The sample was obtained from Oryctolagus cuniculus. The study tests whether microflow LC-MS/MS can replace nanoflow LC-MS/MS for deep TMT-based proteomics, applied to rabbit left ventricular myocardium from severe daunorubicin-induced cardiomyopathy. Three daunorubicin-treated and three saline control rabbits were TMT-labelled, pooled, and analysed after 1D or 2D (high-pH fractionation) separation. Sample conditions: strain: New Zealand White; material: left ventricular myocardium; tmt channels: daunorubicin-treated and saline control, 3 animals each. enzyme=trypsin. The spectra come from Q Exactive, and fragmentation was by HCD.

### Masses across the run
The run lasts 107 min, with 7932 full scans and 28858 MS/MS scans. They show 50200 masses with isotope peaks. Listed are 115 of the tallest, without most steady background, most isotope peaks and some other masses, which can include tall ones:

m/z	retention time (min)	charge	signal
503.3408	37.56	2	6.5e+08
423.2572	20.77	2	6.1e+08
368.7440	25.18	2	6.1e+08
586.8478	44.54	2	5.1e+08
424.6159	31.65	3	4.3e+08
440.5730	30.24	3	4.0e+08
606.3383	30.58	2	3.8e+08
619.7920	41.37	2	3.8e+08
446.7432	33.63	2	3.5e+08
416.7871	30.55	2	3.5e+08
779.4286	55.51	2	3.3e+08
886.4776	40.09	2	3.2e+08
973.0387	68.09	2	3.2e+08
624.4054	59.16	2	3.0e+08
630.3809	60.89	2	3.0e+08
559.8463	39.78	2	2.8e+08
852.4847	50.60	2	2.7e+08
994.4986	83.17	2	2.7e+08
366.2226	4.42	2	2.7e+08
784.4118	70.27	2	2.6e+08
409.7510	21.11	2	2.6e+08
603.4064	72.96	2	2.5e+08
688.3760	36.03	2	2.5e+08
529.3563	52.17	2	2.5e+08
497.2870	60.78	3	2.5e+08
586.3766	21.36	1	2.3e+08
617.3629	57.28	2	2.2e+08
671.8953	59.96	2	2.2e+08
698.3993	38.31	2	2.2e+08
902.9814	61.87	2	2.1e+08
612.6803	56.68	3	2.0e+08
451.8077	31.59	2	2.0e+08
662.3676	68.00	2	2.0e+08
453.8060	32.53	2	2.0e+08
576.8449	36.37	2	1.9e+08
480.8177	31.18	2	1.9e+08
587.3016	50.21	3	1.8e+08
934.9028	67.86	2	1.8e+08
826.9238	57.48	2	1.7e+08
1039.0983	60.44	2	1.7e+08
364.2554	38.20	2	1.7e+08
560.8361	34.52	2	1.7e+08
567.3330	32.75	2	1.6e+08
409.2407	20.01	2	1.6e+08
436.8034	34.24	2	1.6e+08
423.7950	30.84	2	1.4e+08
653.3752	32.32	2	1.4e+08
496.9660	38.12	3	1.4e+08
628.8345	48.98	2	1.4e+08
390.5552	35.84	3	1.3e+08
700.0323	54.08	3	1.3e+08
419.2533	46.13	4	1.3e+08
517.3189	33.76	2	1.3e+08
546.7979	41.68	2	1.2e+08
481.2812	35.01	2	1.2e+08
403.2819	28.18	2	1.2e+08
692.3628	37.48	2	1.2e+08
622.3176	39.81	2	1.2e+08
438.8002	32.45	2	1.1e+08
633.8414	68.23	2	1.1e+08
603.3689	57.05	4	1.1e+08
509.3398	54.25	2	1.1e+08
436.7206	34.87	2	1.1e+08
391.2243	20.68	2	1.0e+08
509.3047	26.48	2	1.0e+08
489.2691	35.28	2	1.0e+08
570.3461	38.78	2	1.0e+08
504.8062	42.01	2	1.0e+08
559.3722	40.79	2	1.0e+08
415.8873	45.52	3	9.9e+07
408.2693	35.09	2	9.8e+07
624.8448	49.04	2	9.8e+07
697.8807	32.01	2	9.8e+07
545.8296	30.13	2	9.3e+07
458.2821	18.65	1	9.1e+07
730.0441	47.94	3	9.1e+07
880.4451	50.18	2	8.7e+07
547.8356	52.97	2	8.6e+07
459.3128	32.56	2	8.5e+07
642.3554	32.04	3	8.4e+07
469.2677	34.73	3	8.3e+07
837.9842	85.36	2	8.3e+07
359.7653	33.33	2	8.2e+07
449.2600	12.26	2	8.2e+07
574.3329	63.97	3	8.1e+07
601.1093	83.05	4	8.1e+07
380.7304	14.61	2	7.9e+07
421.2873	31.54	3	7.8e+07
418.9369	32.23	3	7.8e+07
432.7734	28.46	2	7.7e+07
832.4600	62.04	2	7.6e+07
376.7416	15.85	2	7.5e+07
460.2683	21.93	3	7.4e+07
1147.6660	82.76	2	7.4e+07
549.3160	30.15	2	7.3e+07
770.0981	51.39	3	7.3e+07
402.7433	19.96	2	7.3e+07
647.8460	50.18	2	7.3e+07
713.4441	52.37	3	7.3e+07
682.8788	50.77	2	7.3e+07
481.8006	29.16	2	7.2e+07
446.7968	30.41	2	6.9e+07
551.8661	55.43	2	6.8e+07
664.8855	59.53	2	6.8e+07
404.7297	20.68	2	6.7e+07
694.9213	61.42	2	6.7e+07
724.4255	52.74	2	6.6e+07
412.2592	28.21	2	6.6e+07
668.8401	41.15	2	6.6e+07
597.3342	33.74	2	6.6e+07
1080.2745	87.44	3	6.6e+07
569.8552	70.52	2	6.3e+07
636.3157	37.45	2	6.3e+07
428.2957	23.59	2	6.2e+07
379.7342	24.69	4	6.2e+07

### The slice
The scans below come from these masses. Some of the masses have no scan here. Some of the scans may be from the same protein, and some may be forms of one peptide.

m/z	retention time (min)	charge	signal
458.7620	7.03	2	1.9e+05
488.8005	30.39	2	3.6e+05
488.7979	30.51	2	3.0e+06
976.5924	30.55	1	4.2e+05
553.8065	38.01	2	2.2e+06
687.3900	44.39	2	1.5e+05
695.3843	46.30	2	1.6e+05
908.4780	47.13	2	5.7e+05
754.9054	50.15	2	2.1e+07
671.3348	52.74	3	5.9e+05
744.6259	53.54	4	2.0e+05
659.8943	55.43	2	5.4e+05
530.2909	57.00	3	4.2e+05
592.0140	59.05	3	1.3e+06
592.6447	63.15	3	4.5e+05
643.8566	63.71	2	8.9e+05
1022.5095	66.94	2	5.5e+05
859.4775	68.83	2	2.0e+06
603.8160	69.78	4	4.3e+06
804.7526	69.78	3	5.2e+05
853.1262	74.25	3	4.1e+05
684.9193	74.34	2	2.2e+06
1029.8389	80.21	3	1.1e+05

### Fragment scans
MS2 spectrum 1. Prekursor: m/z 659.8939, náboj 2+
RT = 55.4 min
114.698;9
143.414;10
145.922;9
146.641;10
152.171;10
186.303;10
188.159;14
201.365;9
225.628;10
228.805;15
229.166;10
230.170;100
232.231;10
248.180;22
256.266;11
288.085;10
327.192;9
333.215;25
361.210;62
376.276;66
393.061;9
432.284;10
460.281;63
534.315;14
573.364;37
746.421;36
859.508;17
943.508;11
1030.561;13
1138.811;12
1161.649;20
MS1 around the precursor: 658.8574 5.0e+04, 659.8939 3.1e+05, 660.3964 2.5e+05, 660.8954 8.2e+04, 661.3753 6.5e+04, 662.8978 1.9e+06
Assigned peaks: y1 +K[TMT6plex] at 376.28, y5 at 746.42, y6 +L at 859.51, b1 +[TMT6plex]-M at 361.21, b2 +V at 460.28, b3 +L at 573.36, b7 at 943.51, a1 at 333.22, a2 at 432.28, cleaved tag at 230.17
Rank 1: [TMT6plex]-MVLSPADK[TMT6plex] - probable

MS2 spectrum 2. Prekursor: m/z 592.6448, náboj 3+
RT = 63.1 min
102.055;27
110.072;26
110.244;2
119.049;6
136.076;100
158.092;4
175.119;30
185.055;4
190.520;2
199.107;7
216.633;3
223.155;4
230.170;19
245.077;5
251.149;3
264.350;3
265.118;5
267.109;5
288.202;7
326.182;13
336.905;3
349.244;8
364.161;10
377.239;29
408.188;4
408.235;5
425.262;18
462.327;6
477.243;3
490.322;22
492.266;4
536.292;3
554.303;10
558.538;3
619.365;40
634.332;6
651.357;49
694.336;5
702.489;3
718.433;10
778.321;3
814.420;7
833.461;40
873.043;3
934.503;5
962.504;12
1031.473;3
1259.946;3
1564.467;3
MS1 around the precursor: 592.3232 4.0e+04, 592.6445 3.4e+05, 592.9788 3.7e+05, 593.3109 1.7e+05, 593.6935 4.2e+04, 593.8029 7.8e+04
Assigned peaks: y1 +R at 175.12, y2 +I at 288.20, y3 +H at 425.26, y4 +E at 554.30, y5 +P at 651.36, y5++ at 326.18, y6 +Y at 814.42, b1 +[TMT6plex]-F at 377.24, b2 +L at 490.32, b3 +E at 619.37, b4 +V at 718.43, b5 +D at 833.46, b6 +E at 962.50, y1-NH3 at 158.09, y3-NH3 at 408.24, y4-H2O at 536.29, y5-NH3 at 634.33, a1 at 349.24, a2 at 462.33, a6 at 934.50, HI-CO internal at 223.16, DE internal at 245.08, HI internal at 251.15, EH internal at 267.11, PEH internal at 364.16, PEHI internal at 477.24, immonium E at 102.06, immonium H at 110.07, immonium Y at 136.08, cleaved tag at 230.17
Rank 1: [TMT6plex]-FLEVDEYPEHIR - confident

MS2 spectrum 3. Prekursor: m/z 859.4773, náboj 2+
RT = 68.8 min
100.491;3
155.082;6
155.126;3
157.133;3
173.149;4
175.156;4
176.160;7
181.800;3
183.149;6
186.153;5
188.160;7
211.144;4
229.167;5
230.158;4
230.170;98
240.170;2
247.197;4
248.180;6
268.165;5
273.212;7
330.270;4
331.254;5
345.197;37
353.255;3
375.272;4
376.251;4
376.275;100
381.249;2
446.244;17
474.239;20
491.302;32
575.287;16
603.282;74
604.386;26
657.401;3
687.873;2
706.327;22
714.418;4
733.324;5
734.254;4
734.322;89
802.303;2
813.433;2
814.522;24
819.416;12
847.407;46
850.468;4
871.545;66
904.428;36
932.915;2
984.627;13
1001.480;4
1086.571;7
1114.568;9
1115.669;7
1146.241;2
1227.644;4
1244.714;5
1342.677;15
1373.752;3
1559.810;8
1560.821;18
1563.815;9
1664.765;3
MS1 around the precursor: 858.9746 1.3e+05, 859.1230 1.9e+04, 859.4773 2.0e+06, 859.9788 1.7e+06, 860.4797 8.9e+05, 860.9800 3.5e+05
Assigned peaks: y1 +K[TMT6plex] at 376.28, y2 +D at 491.30, y3 +I at 604.39, y5 +PI at 814.52, y6 +G at 871.55, y7 +I at 984.63, y8 +M at 1115.67, y9 +E at 1244.71, y10 +E at 1373.75, b1 +[TMT6plex]-D at 345.20, b2 +E at 474.24, b3 +E at 603.28, b4 +M at 734.32, b5 +I at 847.41, b6 +G at 904.43, b7 +P at 1001.48, b8 +I at 1114.57, b9 +I at 1227.64, b10 +D at 1342.68, a2 at 446.24, a3 at 575.29, a4 at 706.33, a5 at 819.42, a8 at 1086.57, prec-H2O++ at 850.47, GP internal at 155.08, PI-CO internal at 183.15, PI internal at 211.14, IGP internal at 268.17, IGPI internal at 381.25, cleaved tag at 230.17
Rank 1: [TMT6plex]-DEEMIGPIIDK[TMT6plex] - confident

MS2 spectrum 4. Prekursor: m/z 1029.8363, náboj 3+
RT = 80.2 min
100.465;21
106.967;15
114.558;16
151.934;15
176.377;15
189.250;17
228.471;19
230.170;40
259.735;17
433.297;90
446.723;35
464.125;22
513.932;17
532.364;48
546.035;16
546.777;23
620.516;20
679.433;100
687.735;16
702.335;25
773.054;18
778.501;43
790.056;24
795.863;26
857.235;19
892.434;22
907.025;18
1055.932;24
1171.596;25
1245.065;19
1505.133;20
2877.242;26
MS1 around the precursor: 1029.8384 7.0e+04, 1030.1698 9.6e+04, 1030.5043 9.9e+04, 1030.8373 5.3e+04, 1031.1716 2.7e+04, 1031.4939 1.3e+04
Assigned peaks: y2 +GK[TMT6plex] at 433.30, y3 +V at 532.36, y4 +F at 679.43, y5 +V at 778.50, b5 at 892.43, b5++ at 446.72, b10++ at 702.34, AC[Methylthio]QD internal at 464.13, cleaved tag at 230.17
Rank 1: [TMT6plex]-REDFDVEPADADGAC[Methylthio]QDSLVFVGK[TMT6plex] - probable

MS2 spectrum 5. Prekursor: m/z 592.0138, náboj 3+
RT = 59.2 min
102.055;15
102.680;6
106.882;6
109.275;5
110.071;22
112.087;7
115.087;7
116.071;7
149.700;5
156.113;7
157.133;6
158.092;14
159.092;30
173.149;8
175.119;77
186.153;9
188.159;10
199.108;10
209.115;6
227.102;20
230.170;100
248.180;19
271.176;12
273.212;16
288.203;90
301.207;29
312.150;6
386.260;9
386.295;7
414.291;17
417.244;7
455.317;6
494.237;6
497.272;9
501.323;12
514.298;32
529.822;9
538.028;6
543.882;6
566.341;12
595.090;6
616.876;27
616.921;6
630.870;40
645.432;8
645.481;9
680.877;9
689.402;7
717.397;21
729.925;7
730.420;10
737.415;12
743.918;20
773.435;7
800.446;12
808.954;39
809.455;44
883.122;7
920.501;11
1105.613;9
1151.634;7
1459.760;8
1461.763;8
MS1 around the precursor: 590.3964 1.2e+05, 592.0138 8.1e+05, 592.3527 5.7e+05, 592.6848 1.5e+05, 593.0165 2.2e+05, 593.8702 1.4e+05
Assigned peaks: y1 +R at 175.12, y2 +I at 288.20, y3 +E at 417.24, y4 +P at 514.30, y9++ at 680.88, y10++ +L at 737.42, b1 +[TMT6plex]-A at 301.21, b2 +L at 414.29, b3 +S at 501.32, b5 +SE at 717.40, b7++ +WK[TMT6plex] at 630.87, b9++ +PE at 743.92, y1-NH3 at 158.09, y2-NH3 at 271.18, y4-NH3 at 497.27, a1 at 273.21, a2 at 386.30, a5 at 689.40, PE-CO internal at 199.11, PE internal at 227.10, K[TMT6plex]P internal at 455.32, immonium E at 102.06, immonium R-NH3 at 112.09, immonium W at 159.09, cleaved tag at 230.17
Rank 1: [TMT6plex]-ALSSEWK[TMT6plex]PEIR - confident

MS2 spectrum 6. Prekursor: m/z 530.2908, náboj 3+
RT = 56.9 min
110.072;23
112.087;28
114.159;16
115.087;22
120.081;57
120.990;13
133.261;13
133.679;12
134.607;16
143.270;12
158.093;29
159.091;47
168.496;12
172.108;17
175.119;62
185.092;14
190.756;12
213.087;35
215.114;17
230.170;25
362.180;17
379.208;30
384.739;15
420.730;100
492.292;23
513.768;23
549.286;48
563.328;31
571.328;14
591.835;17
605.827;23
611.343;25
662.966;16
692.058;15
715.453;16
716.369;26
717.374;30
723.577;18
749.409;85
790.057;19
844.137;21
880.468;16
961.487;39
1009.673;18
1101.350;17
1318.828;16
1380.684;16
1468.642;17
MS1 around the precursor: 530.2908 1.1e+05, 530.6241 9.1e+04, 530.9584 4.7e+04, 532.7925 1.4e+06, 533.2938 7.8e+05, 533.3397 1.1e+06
Assigned peaks: y1 +R at 175.12, y3 +FG at 379.21, y4 +I at 492.29, y5 +A at 563.33, y6 +W at 749.41, y8 +PD at 961.49, b6++ at 420.73, b7++ +W at 513.77, b8++ +A at 549.29, b9++ +I at 605.83, y1-NH3 at 158.09, y2-NH3 at 215.11, y3-NH3 at 362.18, b4-NH3 at 611.34, PD-CO internal at 185.09, PD internal at 213.09, immonium R-NH3 at 112.09, immonium F at 120.08, immonium W at 159.09, cleaved tag at 230.17
Rank 1: [TMT6plex]-GQGRPDWAIFGR - confident

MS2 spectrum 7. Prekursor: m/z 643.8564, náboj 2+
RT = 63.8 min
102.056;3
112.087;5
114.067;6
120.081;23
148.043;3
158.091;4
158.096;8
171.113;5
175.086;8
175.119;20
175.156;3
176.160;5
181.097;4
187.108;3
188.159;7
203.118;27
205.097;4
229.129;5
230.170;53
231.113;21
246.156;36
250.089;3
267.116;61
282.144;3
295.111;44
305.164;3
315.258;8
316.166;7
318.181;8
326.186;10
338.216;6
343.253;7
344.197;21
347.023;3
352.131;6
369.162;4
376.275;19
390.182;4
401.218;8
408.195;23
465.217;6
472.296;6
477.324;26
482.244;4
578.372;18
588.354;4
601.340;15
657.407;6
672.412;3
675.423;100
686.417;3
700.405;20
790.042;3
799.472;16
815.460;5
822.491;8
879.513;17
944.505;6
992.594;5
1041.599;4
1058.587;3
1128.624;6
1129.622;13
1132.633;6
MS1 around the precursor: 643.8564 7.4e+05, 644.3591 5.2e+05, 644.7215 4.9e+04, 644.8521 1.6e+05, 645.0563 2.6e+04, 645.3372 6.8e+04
Assigned peaks: y1 +K[TMT6plex] at 376.28, y2 +T at 477.32, y3 +T at 578.37, y4 +P at 675.42, y4++ at 338.22, y5 +F at 822.49, y6 +G at 879.51, y7 +L at 992.59, b2 +M[Oxidation]F at 295.11, b3 +L at 408.20, b4 +G at 465.22, y4-H2O at 657.41, b2-CH4SO at 231.11, b3-CH4SO at 344.20, b3-H2O at 390.18, b4-CH4SO at 401.22, a2 at 267.12, LG internal at 171.11, GF internal at 205.10, FLG internal at 318.18, immonium F at 120.08, cleaved tag at 230.17
Rank 1: M[Oxidation]FLGFPTTK[TMT6plex] - confident

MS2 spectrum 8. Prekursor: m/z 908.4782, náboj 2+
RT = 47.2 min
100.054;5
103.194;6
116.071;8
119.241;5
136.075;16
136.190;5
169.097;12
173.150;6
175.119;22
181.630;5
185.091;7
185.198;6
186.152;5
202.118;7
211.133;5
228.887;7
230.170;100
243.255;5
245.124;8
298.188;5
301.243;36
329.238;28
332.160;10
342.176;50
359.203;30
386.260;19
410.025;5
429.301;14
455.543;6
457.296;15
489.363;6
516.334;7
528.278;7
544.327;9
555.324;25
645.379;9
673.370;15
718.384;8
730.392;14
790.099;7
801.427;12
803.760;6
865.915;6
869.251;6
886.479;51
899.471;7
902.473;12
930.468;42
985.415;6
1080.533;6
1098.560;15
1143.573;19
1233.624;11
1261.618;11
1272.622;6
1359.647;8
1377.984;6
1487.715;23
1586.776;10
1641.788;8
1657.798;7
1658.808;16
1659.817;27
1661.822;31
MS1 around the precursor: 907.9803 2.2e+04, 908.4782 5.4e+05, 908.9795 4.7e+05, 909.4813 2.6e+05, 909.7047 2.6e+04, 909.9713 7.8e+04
Assigned peaks: y1 +R at 175.12, y3 +PS at 359.20, y5 +PV at 555.32, y6 +Y at 718.38, y8 +PA at 886.48, y11 +GAE at 1143.57, y12 +E at 1272.62, y13 +S at 1359.65, y15 +GA at 1487.72, b1 +[TMT6plex]-V at 329.24, b2 +G at 386.26, b3 +A at 457.30, b4 +S at 544.33, b5 +E at 673.37, b6 +G at 730.39, b7 +A at 801.43, b8 +E at 930.47, b10 +PA at 1098.56, b11 +Y at 1261.62, y2-NH3 at 245.12, y3-NH3 at 342.18, a1 at 301.24, a3 at 429.30, a4 at 516.33, a5 at 645.38, a8 at 902.47, a11 at 1233.62, prec-H2O++ at 899.47, PA internal at 169.10, PS internal at 185.09, PAY internal at 332.16, PAYPV internal at 528.28, immonium Y at 136.08, cleaved tag at 230.17
Rank 1: [TMT6plex]-VGASEGAEPAYPVPSR - confident

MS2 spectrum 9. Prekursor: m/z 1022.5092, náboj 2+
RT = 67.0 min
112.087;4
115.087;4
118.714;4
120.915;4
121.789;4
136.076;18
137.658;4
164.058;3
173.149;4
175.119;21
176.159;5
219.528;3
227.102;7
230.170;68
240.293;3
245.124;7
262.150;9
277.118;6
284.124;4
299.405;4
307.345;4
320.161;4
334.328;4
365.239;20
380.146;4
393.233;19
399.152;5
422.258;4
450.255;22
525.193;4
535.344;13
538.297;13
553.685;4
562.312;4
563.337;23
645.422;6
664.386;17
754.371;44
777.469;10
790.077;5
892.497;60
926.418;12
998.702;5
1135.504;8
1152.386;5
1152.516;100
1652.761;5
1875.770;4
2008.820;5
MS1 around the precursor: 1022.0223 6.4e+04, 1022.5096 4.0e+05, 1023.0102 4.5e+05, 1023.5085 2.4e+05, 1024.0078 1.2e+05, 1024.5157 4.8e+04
Assigned peaks: y1 +R at 175.12, y2 +S at 262.15, y4 +YL at 538.30, y6 +SE at 754.37, y8 +GD at 926.42, y10 +PE at 1152.52, b1 +[TMT6plex]-Y at 393.23, b2 +G at 450.26, b3 +L at 563.34, b4 +T at 664.39, b5 +L at 777.47, b6 +D at 892.50, y2-NH3 at 245.12, a1 at 365.24, a2 at 422.26, a3 at 535.34, PE internal at 227.10, PEG internal at 284.12, SEY internal at 380.15, DPEG internal at 399.15, immonium R-NH3 at 112.09, immonium Y at 136.08, cleaved tag at 230.17
Rank 1: [TMT6plex]-YGLTLDPEGDSEYLSR - confident

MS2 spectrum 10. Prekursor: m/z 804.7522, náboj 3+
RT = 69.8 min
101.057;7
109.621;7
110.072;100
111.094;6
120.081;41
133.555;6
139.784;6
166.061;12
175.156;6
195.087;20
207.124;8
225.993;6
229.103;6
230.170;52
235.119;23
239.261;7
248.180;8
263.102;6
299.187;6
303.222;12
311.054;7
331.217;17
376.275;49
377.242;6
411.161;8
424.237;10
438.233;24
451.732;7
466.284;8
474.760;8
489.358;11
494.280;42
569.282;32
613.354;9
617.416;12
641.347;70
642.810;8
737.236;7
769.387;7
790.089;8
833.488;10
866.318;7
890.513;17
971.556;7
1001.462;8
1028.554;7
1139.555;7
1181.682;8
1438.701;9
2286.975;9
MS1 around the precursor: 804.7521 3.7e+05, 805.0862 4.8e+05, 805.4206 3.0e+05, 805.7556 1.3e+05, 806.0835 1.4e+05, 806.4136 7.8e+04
Assigned peaks: y1 +K[TMT6plex] at 376.28, y2 +I at 489.36, y3 +Q at 617.42, y5 +SE at 833.49, y6 +G at 890.51, y11++ at 769.39, b1 +[TMT6plex]-T at 331.22, b2 +Y at 494.28, b3 +F at 641.35, b5++ +PH at 438.23, b7++ +FD at 569.28, b8++ +F at 642.81, a1 at 303.22, a2 at 466.28, a3 at 613.35, HG internal at 195.09, PH-CO internal at 207.12, PH internal at 235.12, FD internal at 263.10, HGSE internal at 411.16, immonium H at 110.07, immonium F at 120.08, cleaved tag at 230.17
Rank 1: [TMT6plex]-TYFPHFDFTHGSEQIK[TMT6plex] - confident

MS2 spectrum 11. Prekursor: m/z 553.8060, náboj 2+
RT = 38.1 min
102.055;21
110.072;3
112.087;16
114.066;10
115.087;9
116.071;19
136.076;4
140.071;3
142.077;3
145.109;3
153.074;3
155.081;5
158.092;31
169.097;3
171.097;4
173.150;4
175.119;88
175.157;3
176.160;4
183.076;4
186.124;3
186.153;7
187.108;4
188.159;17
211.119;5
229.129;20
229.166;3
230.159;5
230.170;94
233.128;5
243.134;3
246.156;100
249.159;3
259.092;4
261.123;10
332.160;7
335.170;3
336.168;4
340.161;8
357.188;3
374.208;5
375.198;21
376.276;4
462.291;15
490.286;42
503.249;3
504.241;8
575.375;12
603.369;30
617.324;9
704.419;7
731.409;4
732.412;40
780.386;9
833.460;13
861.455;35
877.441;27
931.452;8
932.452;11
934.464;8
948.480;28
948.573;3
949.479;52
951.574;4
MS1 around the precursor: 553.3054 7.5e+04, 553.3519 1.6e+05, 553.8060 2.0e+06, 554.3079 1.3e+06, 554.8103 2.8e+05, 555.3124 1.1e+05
Assigned peaks: y1 +R at 175.12, y2 +A at 246.16, y3 +E at 375.20, y4 +E at 504.24, y5 +I at 617.32, y6 +Y at 780.39, b2 +[TMT6plex]-PY at 490.29, b3 +I at 603.37, b4 +E at 732.41, b5 +E at 861.46, y1-NH3 at 158.09, y2-NH3 at 229.13, y3-H2O at 357.19, a2 at 462.29, a3 at 575.38, a4 at 704.42, a5 at 833.46, IE internal at 243.13, EE internal at 259.09, immonium E at 102.06, immonium R-NH3 at 112.09, immonium Y at 136.08, cleaved tag at 230.17
Rank 1: [TMT6plex]-PYIEEAR - confident

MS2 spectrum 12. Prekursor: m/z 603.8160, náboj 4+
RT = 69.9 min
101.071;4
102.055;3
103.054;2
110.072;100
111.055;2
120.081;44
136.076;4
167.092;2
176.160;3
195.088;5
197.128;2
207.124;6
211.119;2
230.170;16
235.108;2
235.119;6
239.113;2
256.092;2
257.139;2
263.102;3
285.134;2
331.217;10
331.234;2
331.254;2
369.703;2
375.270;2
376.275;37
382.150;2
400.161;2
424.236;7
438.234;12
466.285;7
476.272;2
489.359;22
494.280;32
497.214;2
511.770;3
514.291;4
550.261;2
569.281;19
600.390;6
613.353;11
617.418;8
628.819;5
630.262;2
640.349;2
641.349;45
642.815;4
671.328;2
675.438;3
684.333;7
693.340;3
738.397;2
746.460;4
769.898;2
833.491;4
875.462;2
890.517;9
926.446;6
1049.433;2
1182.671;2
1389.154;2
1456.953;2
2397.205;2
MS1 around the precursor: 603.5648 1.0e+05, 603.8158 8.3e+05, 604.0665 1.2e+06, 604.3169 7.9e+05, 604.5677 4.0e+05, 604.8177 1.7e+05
The same neutral mass as scan 10, at another charge and at about the same time. The peaks in common include that scan's b5++, b7++, b8++, y1, y2, y3, y5 and y6.
Assigned peaks: y1 +K[TMT6plex] at 376.28, y2 +I at 489.36, y3 +Q at 617.42, y4 +E at 746.46, y5 +S at 833.49, y6 +G at 890.52, y7++ +H at 514.29, b1 +[TMT6plex]-T at 331.22, b2 +Y at 494.28, b3 +F at 641.35, b4 +P at 738.40, b5 +H at 875.46, b5++ at 438.23, b6++ +F at 511.77, b7++ +D at 569.28, b8++ +F at 642.82, b9++ +T at 693.34, y3-NH3 at 600.39, b2-H2O at 476.27, b9-H2O++ at 684.33, a2 at 466.29, a3 at 613.35, HG-CO internal at 167.09, HG internal at 195.09, PH-CO internal at 207.12, TH-CO internal at 211.12, FD-CO internal at 235.11, PH internal at 235.12, TH internal at 239.11, HF-CO internal at 257.14, FD internal at 263.10, HF internal at 285.13, HFD internal at 400.16, PHFD internal at 497.21, immonium Q at 101.07, immonium E at 102.06, immonium H at 110.07, immonium F at 120.08, immonium Y at 136.08, cleaved tag at 230.17
Rank 1: [TMT6plex]-TYFPHFDFTHGSEQIK[TMT6plex] - confident

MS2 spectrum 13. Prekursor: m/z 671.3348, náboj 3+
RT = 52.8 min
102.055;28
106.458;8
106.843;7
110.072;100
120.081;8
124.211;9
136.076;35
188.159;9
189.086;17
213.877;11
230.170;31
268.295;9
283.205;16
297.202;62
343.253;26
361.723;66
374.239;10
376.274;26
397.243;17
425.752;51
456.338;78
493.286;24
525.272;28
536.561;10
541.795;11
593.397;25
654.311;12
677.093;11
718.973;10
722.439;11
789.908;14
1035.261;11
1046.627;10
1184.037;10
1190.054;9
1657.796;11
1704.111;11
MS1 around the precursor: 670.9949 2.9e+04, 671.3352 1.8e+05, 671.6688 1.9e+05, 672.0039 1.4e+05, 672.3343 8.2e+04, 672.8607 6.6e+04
Assigned peaks: y1 +K[TMT6plex] at 376.27, y2 +C[Methylthio] at 525.27, y3 +E at 654.31, b1 +[TMT6plex]-I at 343.25, b2 +I at 456.34, b3 +H at 593.40, b3++ at 297.20, b4 +E at 722.44, b4++ at 361.72, b5++ +A at 397.24, b6++ +G at 425.75, b8-H2O++ at 541.80, immonium E at 102.06, immonium H at 110.07, immonium Y at 136.08, cleaved tag at 230.17
Rank 1: [TMT6plex]-IIHEAGYSEEEC[Methylthio]K[TMT6plex] - confident

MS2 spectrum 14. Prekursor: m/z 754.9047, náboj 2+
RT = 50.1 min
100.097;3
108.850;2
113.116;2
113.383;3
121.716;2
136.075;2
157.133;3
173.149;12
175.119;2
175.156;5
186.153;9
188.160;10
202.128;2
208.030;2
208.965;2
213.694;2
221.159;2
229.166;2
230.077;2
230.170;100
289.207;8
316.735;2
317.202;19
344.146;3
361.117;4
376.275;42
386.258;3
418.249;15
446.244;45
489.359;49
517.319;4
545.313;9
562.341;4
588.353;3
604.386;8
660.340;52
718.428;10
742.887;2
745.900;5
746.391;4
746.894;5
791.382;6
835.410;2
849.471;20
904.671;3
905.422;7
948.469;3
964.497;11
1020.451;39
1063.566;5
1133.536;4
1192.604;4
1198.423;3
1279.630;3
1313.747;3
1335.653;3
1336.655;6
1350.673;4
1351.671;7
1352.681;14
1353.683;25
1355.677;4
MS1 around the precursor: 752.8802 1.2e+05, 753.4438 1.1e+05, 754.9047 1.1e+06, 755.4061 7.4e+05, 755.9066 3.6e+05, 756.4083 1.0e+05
Assigned peaks: y1 +K[TMT6plex] at 376.28, y2 +I at 489.36, y3 +D at 604.39, y4 +N at 718.43, y5 +M at 849.47, y6 +D at 964.50, y7 +V at 1063.57, y8 +E at 1192.60, b1 +[TMT6plex]-S at 317.20, b2 +E at 446.24, b3 +V at 545.31, b4 +D at 660.34, b5 +M at 791.38, b6 +N at 905.42, b7 +D at 1020.45, b8 +I at 1133.54, a1 at 289.21, a2 at 418.25, a3 at 517.32, prec-H2O++ at 745.90, prec-NH3++ at 746.39, ND internal at 230.08, EVD internal at 344.15, DMN internal at 361.12, cleaved tag at 230.17, prec-NH3++ 13C at 746.89
Rank 1: [TMT6plex]-SEVDMNDIK[TMT6plex] - confident

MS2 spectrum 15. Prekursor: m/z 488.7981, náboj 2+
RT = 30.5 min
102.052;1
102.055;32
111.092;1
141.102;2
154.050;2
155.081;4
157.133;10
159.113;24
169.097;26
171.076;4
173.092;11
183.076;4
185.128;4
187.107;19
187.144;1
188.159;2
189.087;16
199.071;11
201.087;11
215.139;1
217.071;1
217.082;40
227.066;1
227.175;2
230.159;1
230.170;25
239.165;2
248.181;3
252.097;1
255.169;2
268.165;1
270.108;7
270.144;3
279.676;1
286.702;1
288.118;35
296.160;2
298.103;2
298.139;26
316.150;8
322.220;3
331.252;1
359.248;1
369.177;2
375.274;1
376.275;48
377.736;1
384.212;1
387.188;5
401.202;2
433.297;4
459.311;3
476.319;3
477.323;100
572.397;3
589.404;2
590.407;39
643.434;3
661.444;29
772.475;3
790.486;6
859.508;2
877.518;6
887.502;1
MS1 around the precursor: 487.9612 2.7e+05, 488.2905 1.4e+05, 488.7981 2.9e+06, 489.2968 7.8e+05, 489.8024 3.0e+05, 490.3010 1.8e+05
Assigned peaks: y1 +K[TMT6plex] at 376.28, y2 +T at 477.32, y3 +L at 590.41, y4 +A at 661.44, y5 +E at 790.49, y6 +S at 877.52, b2 +VS at 187.11, b3 +E at 316.15, b4 +A at 387.19, y1-NH3 at 359.25, y2-H2O at 459.31, y3-H2O at 572.40, y4-H2O at 643.43, y4-H2O++ at 322.22, y5-H2O at 772.48, y6-H2O at 859.51, b2-H2O at 169.10, b3-H2O at 298.14, b4-H2O at 369.18, a2 at 159.11, AL-CO internal at 157.13, EA-CO internal at 173.09, EA-H2O internal at 183.08, AL internal at 185.13, LT-CO internal at 187.14, SE-CO internal at 189.09, SE-H2O internal at 199.07, EA internal at 201.09, LT internal at 215.14, SE internal at 217.08, SEA-H2O internal at 270.11, SEA internal at 288.12, SEAL internal at 401.20, immonium E at 102.06, cleaved tag at 230.17
Rank 1: VSEALTK[TMT6plex] - confident

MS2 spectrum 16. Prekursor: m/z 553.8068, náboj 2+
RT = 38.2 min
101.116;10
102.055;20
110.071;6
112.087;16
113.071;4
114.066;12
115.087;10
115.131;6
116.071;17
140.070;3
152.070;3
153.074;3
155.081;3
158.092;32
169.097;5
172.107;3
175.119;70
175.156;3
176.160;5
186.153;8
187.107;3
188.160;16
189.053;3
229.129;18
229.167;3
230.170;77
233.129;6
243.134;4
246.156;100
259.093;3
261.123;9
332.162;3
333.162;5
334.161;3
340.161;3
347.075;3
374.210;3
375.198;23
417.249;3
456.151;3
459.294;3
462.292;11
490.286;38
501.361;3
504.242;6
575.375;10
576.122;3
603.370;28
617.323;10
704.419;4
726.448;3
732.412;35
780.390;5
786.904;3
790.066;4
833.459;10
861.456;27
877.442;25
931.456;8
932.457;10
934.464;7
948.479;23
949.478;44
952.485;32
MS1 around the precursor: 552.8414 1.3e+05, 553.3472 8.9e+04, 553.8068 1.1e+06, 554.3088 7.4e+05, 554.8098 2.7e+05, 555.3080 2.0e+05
Same precursor as scan 11 and at about the same time. Shared peaks include scan 11's b4, b5, y1, y2, y3, y4, y5 and y6.
Assigned peaks: y1 +R at 175.12, y2 +A at 246.16, y3 +E at 375.20, y4 +E at 504.24, y5 +I at 617.32, y6 +Y at 780.39, b2 +[TMT6plex]-PY at 490.29, b3 +I at 603.37, b4 +E at 732.41, b5 +E at 861.46, y1-NH3 at 158.09, y2-NH3 at 229.13, a2 at 462.29, a3 at 575.38, a4 at 704.42, a5 at 833.46, IE internal at 243.13, EE internal at 259.09, immonium E at 102.06, immonium R-NH3 at 112.09, cleaved tag at 230.17
Rank 1: [TMT6plex]-PYIEEAR - confident

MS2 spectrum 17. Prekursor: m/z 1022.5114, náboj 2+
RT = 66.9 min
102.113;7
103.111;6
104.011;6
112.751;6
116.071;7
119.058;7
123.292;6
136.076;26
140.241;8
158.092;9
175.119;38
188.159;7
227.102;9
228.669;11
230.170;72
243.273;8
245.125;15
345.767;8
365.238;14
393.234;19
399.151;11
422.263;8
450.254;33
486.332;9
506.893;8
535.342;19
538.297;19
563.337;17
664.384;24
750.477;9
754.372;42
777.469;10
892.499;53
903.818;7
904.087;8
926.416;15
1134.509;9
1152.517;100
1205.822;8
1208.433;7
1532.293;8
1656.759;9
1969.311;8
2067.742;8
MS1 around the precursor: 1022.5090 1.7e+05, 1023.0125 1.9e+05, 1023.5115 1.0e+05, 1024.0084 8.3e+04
Same precursor as scan 9 and at about the same time. The peaks in common include that scan's b4, b5, b6, y1, y4, y6, y8 and y10.
Assigned peaks: y1 +R at 175.12, y4 +YLS at 538.30, y6 +SE at 754.37, y8 +GD at 926.42, y10 +PE at 1152.52, b1 +[TMT6plex]-Y at 393.23, b2 +G at 450.25, b3 +L at 563.34, b4 +T at 664.38, b5 +L at 777.47, b6 +D at 892.50, y1-NH3 at 158.09, y2-NH3 at 245.13, y10-H2O at 1134.51, a1 at 365.24, a2 at 422.26, a3 at 535.34, PE internal at 227.10, DPEG internal at 399.15, immonium Y at 136.08, cleaved tag at 230.17
Rank 1: [TMT6plex]-YGLTLDPEGDSEYLSR - confident

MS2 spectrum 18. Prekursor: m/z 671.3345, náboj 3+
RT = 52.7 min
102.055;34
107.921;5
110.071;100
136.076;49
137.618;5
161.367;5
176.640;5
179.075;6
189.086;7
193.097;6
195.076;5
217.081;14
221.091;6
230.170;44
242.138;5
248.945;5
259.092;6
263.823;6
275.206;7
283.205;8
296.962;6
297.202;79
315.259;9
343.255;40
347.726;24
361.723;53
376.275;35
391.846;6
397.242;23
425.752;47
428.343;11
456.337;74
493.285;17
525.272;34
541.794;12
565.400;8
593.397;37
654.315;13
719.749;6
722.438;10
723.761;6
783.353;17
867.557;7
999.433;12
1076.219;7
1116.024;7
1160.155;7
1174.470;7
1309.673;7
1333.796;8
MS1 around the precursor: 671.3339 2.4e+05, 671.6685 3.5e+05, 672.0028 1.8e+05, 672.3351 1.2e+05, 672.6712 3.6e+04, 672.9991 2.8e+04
The same precursor as scan 13 and at about the same time. Recurring here: that scan's b3++, b4, b4++, b5++, b6++, y1, y2 and y3.
Assigned peaks: y1 +K[TMT6plex] at 376.28, y2 +C[Methylthio] at 525.27, y3 +E at 654.32, y4 +E at 783.35, y6 +SE at 999.43, b1 +[TMT6plex]-I at 343.26, b2 +I at 456.34, b3 +H at 593.40, b3++ at 297.20, b4 +E at 722.44, b4++ at 361.72, b5++ +A at 397.24, b6++ +G at 425.75, b8-H2O++ at 541.79, a1 at 315.26, a2 at 428.34, a3 at 565.40, SE-CO internal at 189.09, GY-CO internal at 193.10, SE internal at 217.08, GY internal at 221.09, EE internal at 259.09, immonium E at 102.06, immonium H at 110.07, immonium Y at 136.08, cleaved tag at 230.17
Rank 1: [TMT6plex]-IIHEAGYSEEEC[Methylthio]K[TMT6plex] - confident

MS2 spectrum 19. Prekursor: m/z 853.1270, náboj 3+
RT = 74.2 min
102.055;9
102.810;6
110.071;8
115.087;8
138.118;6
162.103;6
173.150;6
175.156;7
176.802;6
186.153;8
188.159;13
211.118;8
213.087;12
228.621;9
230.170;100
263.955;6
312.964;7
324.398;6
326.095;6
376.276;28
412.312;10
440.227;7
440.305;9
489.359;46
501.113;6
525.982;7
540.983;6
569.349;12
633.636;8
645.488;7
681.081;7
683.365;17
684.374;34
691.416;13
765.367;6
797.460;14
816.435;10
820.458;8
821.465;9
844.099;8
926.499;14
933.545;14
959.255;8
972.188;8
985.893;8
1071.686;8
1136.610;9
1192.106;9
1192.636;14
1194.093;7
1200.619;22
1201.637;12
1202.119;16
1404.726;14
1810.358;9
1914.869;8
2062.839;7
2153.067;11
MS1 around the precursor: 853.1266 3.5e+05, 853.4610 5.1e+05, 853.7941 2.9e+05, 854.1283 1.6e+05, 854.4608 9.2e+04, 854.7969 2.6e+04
Assigned peaks: y1 +K[TMT6plex] at 376.28, y2 +L at 489.36, y4 +SD at 691.42, y5 +E at 820.46, y6 +L at 933.55, y8 +MQ at 1192.64, y10 +PD at 1404.73, y12++ +AR at 816.44, b2 +[TMT6plex]-PL at 440.31, b3 +E at 569.35, b4 +D at 684.37, b5 +I at 797.46, b6 +E at 926.50, b10++ at 683.37, b8-NH3 at 1136.61, a2 at 412.31, ARPD internal at 440.23, immonium E at 102.06, cleaved tag at 230.17
Rank 1: [TMT6plex]-PLEDIEARPDMQLESDLK[TMT6plex] - confident

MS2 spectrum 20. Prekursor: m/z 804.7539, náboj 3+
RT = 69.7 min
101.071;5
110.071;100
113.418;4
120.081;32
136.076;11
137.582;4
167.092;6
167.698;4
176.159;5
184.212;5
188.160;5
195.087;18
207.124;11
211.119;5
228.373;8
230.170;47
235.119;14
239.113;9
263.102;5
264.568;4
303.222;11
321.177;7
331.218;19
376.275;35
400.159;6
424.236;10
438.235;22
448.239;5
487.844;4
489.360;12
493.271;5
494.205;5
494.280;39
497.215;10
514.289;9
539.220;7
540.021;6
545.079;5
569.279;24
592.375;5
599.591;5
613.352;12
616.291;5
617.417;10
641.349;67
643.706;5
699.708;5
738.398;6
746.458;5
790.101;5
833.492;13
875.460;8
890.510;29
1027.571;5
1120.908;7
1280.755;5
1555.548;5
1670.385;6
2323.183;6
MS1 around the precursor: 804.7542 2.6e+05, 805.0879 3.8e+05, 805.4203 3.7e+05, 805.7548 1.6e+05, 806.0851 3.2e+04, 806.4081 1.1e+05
The same neutral mass as scan 12, in a different charge state and at about the same time. The peaks in common include scan 12's b7++, y1, y2, y3, y4, y5, y6 and y7++.
Assigned peaks: y1 +K[TMT6plex] at 376.28, y2 +I at 489.36, y3 +Q at 617.42, y4 +E at 746.46, y5 +S at 833.49, y6 +G at 890.51, y7 +H at 1027.57, y7++ at 514.29, b1 +[TMT6plex]-T at 331.22, b2 +Y at 494.28, b3 +F at 641.35, b4 +P at 738.40, b5 +H at 875.46, b5++ at 438.24, b7++ +FD at 569.28, a1 at 303.22, a3 at 613.35, HG-CO internal at 167.09, HG internal at 195.09, PH-CO internal at 207.12, TH-CO internal at 211.12, PH internal at 235.12, TH internal at 239.11, FD internal at 263.10, HFD internal at 400.16, PHFD internal at 497.22, immonium Q at 101.07, immonium H at 110.07, immonium F at 120.08, immonium Y at 136.08, cleaved tag at 230.17
Rank 1: [TMT6plex]-TYFPHFDFTHGSEQIK[TMT6plex] - confident

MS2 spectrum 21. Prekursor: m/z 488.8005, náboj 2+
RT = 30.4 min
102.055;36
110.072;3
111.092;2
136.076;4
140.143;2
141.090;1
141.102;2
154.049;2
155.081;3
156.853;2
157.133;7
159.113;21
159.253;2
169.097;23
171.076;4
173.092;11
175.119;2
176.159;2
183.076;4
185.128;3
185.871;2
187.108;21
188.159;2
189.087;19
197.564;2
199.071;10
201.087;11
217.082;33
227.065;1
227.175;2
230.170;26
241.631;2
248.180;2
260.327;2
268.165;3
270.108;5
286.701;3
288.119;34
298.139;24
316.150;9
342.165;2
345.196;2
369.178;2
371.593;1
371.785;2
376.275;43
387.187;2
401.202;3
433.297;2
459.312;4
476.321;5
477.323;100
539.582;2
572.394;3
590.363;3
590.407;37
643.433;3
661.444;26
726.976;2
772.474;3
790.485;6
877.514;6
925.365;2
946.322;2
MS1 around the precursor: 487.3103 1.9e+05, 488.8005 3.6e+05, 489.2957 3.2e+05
The same precursor as scan 15 and at about the same time. Recurring here: scan 15's b3, b4, y1, y2, y3, y4, y5 and y6.
Assigned peaks: y1 +K[TMT6plex] at 376.28, y2 +T at 477.32, y3 +L at 590.41, y4 +A at 661.44, y5 +E at 790.49, y6 +S at 877.51, b2 +VS at 187.11, b3 +E at 316.15, b4 +A at 387.19, y2-H2O at 459.31, y3-H2O at 572.39, y4-H2O at 643.43, y5-H2O at 772.47, b2-H2O at 169.10, b3-H2O at 298.14, b4-H2O at 369.18, a2 at 159.11, AL-CO internal at 157.13, EA-CO internal at 173.09, EA-H2O internal at 183.08, AL internal at 185.13, SE-CO internal at 189.09, SE-H2O internal at 199.07, EA internal at 201.09, SE internal at 217.08, SEA-H2O internal at 270.11, SEA internal at 288.12, SEAL internal at 401.20, immonium E at 102.06, cleaved tag at 230.17
Rank 1: VSEALTK[TMT6plex] - confident

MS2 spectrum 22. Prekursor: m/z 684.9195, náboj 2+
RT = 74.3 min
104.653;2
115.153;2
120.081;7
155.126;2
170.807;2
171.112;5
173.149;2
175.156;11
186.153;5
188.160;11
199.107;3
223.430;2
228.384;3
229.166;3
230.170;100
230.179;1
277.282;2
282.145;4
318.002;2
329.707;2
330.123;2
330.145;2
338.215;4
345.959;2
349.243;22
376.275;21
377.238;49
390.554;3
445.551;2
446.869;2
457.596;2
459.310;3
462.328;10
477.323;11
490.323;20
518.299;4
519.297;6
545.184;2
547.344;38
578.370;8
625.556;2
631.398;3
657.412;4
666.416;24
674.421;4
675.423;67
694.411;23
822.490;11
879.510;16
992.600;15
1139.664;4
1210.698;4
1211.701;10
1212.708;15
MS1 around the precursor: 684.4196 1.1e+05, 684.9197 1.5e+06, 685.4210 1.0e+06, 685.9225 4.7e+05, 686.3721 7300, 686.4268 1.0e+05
Against scan 7, the neutral mass is about 82.13 Da heavier. Recurring here: that scan's y1, y2, y3, y4, y4++, y5, y6 and y7. Moved by the same mass: that scan's b2 to 377.24 (b1 here), b3 to 490.32 (b2 here), b4 to 547.34 (b3 here).
Assigned peaks: y1 +K[TMT6plex] at 376.28, y2 +T at 477.32, y3 +T at 578.37, y4 +P at 675.42, y4++ at 338.22, y5 +F at 822.49, y6 +G at 879.51, y7 +L at 992.60, b1 +[TMT6plex]-F at 377.24, b2 +L at 490.32, b3 +G at 547.34, b4 +F at 694.41, y2-H2O at 459.31, y4-H2O at 657.41, a1 at 349.24, a2 at 462.33, a4 at 666.42, LG internal at 171.11, PT internal at 199.11, immonium F at 120.08, cleaved tag at 230.17
Rank 1: [TMT6plex]-FLGFPTTK[TMT6plex] - confident

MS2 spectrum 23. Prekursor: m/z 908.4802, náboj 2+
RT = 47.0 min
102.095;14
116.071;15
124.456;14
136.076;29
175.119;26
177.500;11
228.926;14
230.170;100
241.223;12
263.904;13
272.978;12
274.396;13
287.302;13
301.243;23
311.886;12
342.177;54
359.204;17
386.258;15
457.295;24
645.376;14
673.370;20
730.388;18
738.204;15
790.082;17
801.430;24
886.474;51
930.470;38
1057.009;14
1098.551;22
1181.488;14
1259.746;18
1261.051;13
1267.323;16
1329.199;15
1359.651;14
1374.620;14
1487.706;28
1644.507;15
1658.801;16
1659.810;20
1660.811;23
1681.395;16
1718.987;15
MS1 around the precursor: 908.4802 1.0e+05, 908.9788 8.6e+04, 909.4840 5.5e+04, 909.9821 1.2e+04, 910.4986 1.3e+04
The same precursor as scan 8 and at about the same time. Recurring here: that scan's b7, b8, b10, y1, y3, y8, y13 and y15.
Assigned peaks: y1 +R at 175.12, y3 +PS at 359.20, y8 at 886.47, y13 at 1359.65, y15 +GA at 1487.71, b2 +[TMT6plex]-VG at 386.26, b3 +A at 457.30, b5 +SE at 673.37, b6 +G at 730.39, b7 +A at 801.43, b8 +E at 930.47, b10 +PA at 1098.55, y3-NH3 at 342.18, a1 at 301.24, a5 at 645.38, immonium Y at 136.08, cleaved tag at 230.17
Rank 1: [TMT6plex]-VGASEGAEPAYPVPSR - confident

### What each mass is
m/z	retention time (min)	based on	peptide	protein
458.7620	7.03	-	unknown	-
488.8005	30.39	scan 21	VSEALTK[TMT6plex]	Hemoglobin subunit alpha-1/2 (P01948) (or a close relative)
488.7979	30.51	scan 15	VSEALTK[TMT6plex]	Hemoglobin subunit alpha-1/2 (P01948) (or a close relative)
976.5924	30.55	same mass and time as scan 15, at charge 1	VSEALTK[TMT6plex]	Hemoglobin subunit alpha-1/2 (P01948) (or a close relative)
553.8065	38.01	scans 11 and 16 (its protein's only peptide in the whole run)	[TMT6plex]-PYIEEAR	CMBL (rests on one peptide)
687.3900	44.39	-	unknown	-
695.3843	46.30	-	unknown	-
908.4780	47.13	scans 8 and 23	[TMT6plex]-VGASEGAEPAYPVPSR	SVIL
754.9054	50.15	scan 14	[TMT6plex]-SEVDMNDIK[TMT6plex]	ANXA1
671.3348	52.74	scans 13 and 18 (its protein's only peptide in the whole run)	[TMT6plex]-IIHEAGYSEEEC[Methylthio]K[TMT6plex]	GNAI1 (rests on one peptide)
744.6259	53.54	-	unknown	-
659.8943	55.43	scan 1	[TMT6plex]-MVLSPADK[TMT6plex]	Hemoglobin subunit alpha-1/2 (P01948) (or a close relative)
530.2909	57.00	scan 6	[TMT6plex]-GQGRPDWAIFGR	SVIL
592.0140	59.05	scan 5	[TMT6plex]-ALSSEWK[TMT6plex]PEIR	NCAM1
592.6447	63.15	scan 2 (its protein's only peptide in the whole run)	[TMT6plex]-FLEVDEYPEHIR	USP47 (rests on one peptide)
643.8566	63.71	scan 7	M[Oxidation]FLGFPTTK[TMT6plex]	Hemoglobin subunit alpha-1/2 (P01948) (or a close relative)
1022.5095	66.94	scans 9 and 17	[TMT6plex]-YGLTLDPEGDSEYLSR	SVIL
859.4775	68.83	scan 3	[TMT6plex]-DEEMIGPIIDK[TMT6plex]	OLA1
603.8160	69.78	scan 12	[TMT6plex]-TYFPHFDFTHGSEQIK[TMT6plex]	Hemoglobin subunit alpha-1/2 (P01948) (or a close relative)
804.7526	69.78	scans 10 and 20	[TMT6plex]-TYFPHFDFTHGSEQIK[TMT6plex]	Hemoglobin subunit alpha-1/2 (P01948) (or a close relative)
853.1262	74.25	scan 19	[TMT6plex]-PLEDIEARPDMQLESDLK[TMT6plex]	a variant or close relative of SVIL
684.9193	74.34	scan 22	[TMT6plex]-FLGFPTTK[TMT6plex]	Hemoglobin subunit alpha-1/2 (P01948) (or a close relative)
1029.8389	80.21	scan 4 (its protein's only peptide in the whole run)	[TMT6plex]-REDFDVEPADADGAC[Methylthio]QDSLVFVGK[TMT6plex]	C1S (rests on one peptide)

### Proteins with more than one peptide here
- Scans 1, 7, 10, 12, 15, 20, 21 and 22: 5 peptides of Hemoglobin subunit alpha-1/2 (P01948). These scans cover residues 1-8, 33-57 and 63-69 of its 142 residues.
- Scans 6, 8, 9, 17, 19 and 23: 4 peptides of Supervillin (SVIL, A0A5F9C1I6) or of its close relatives.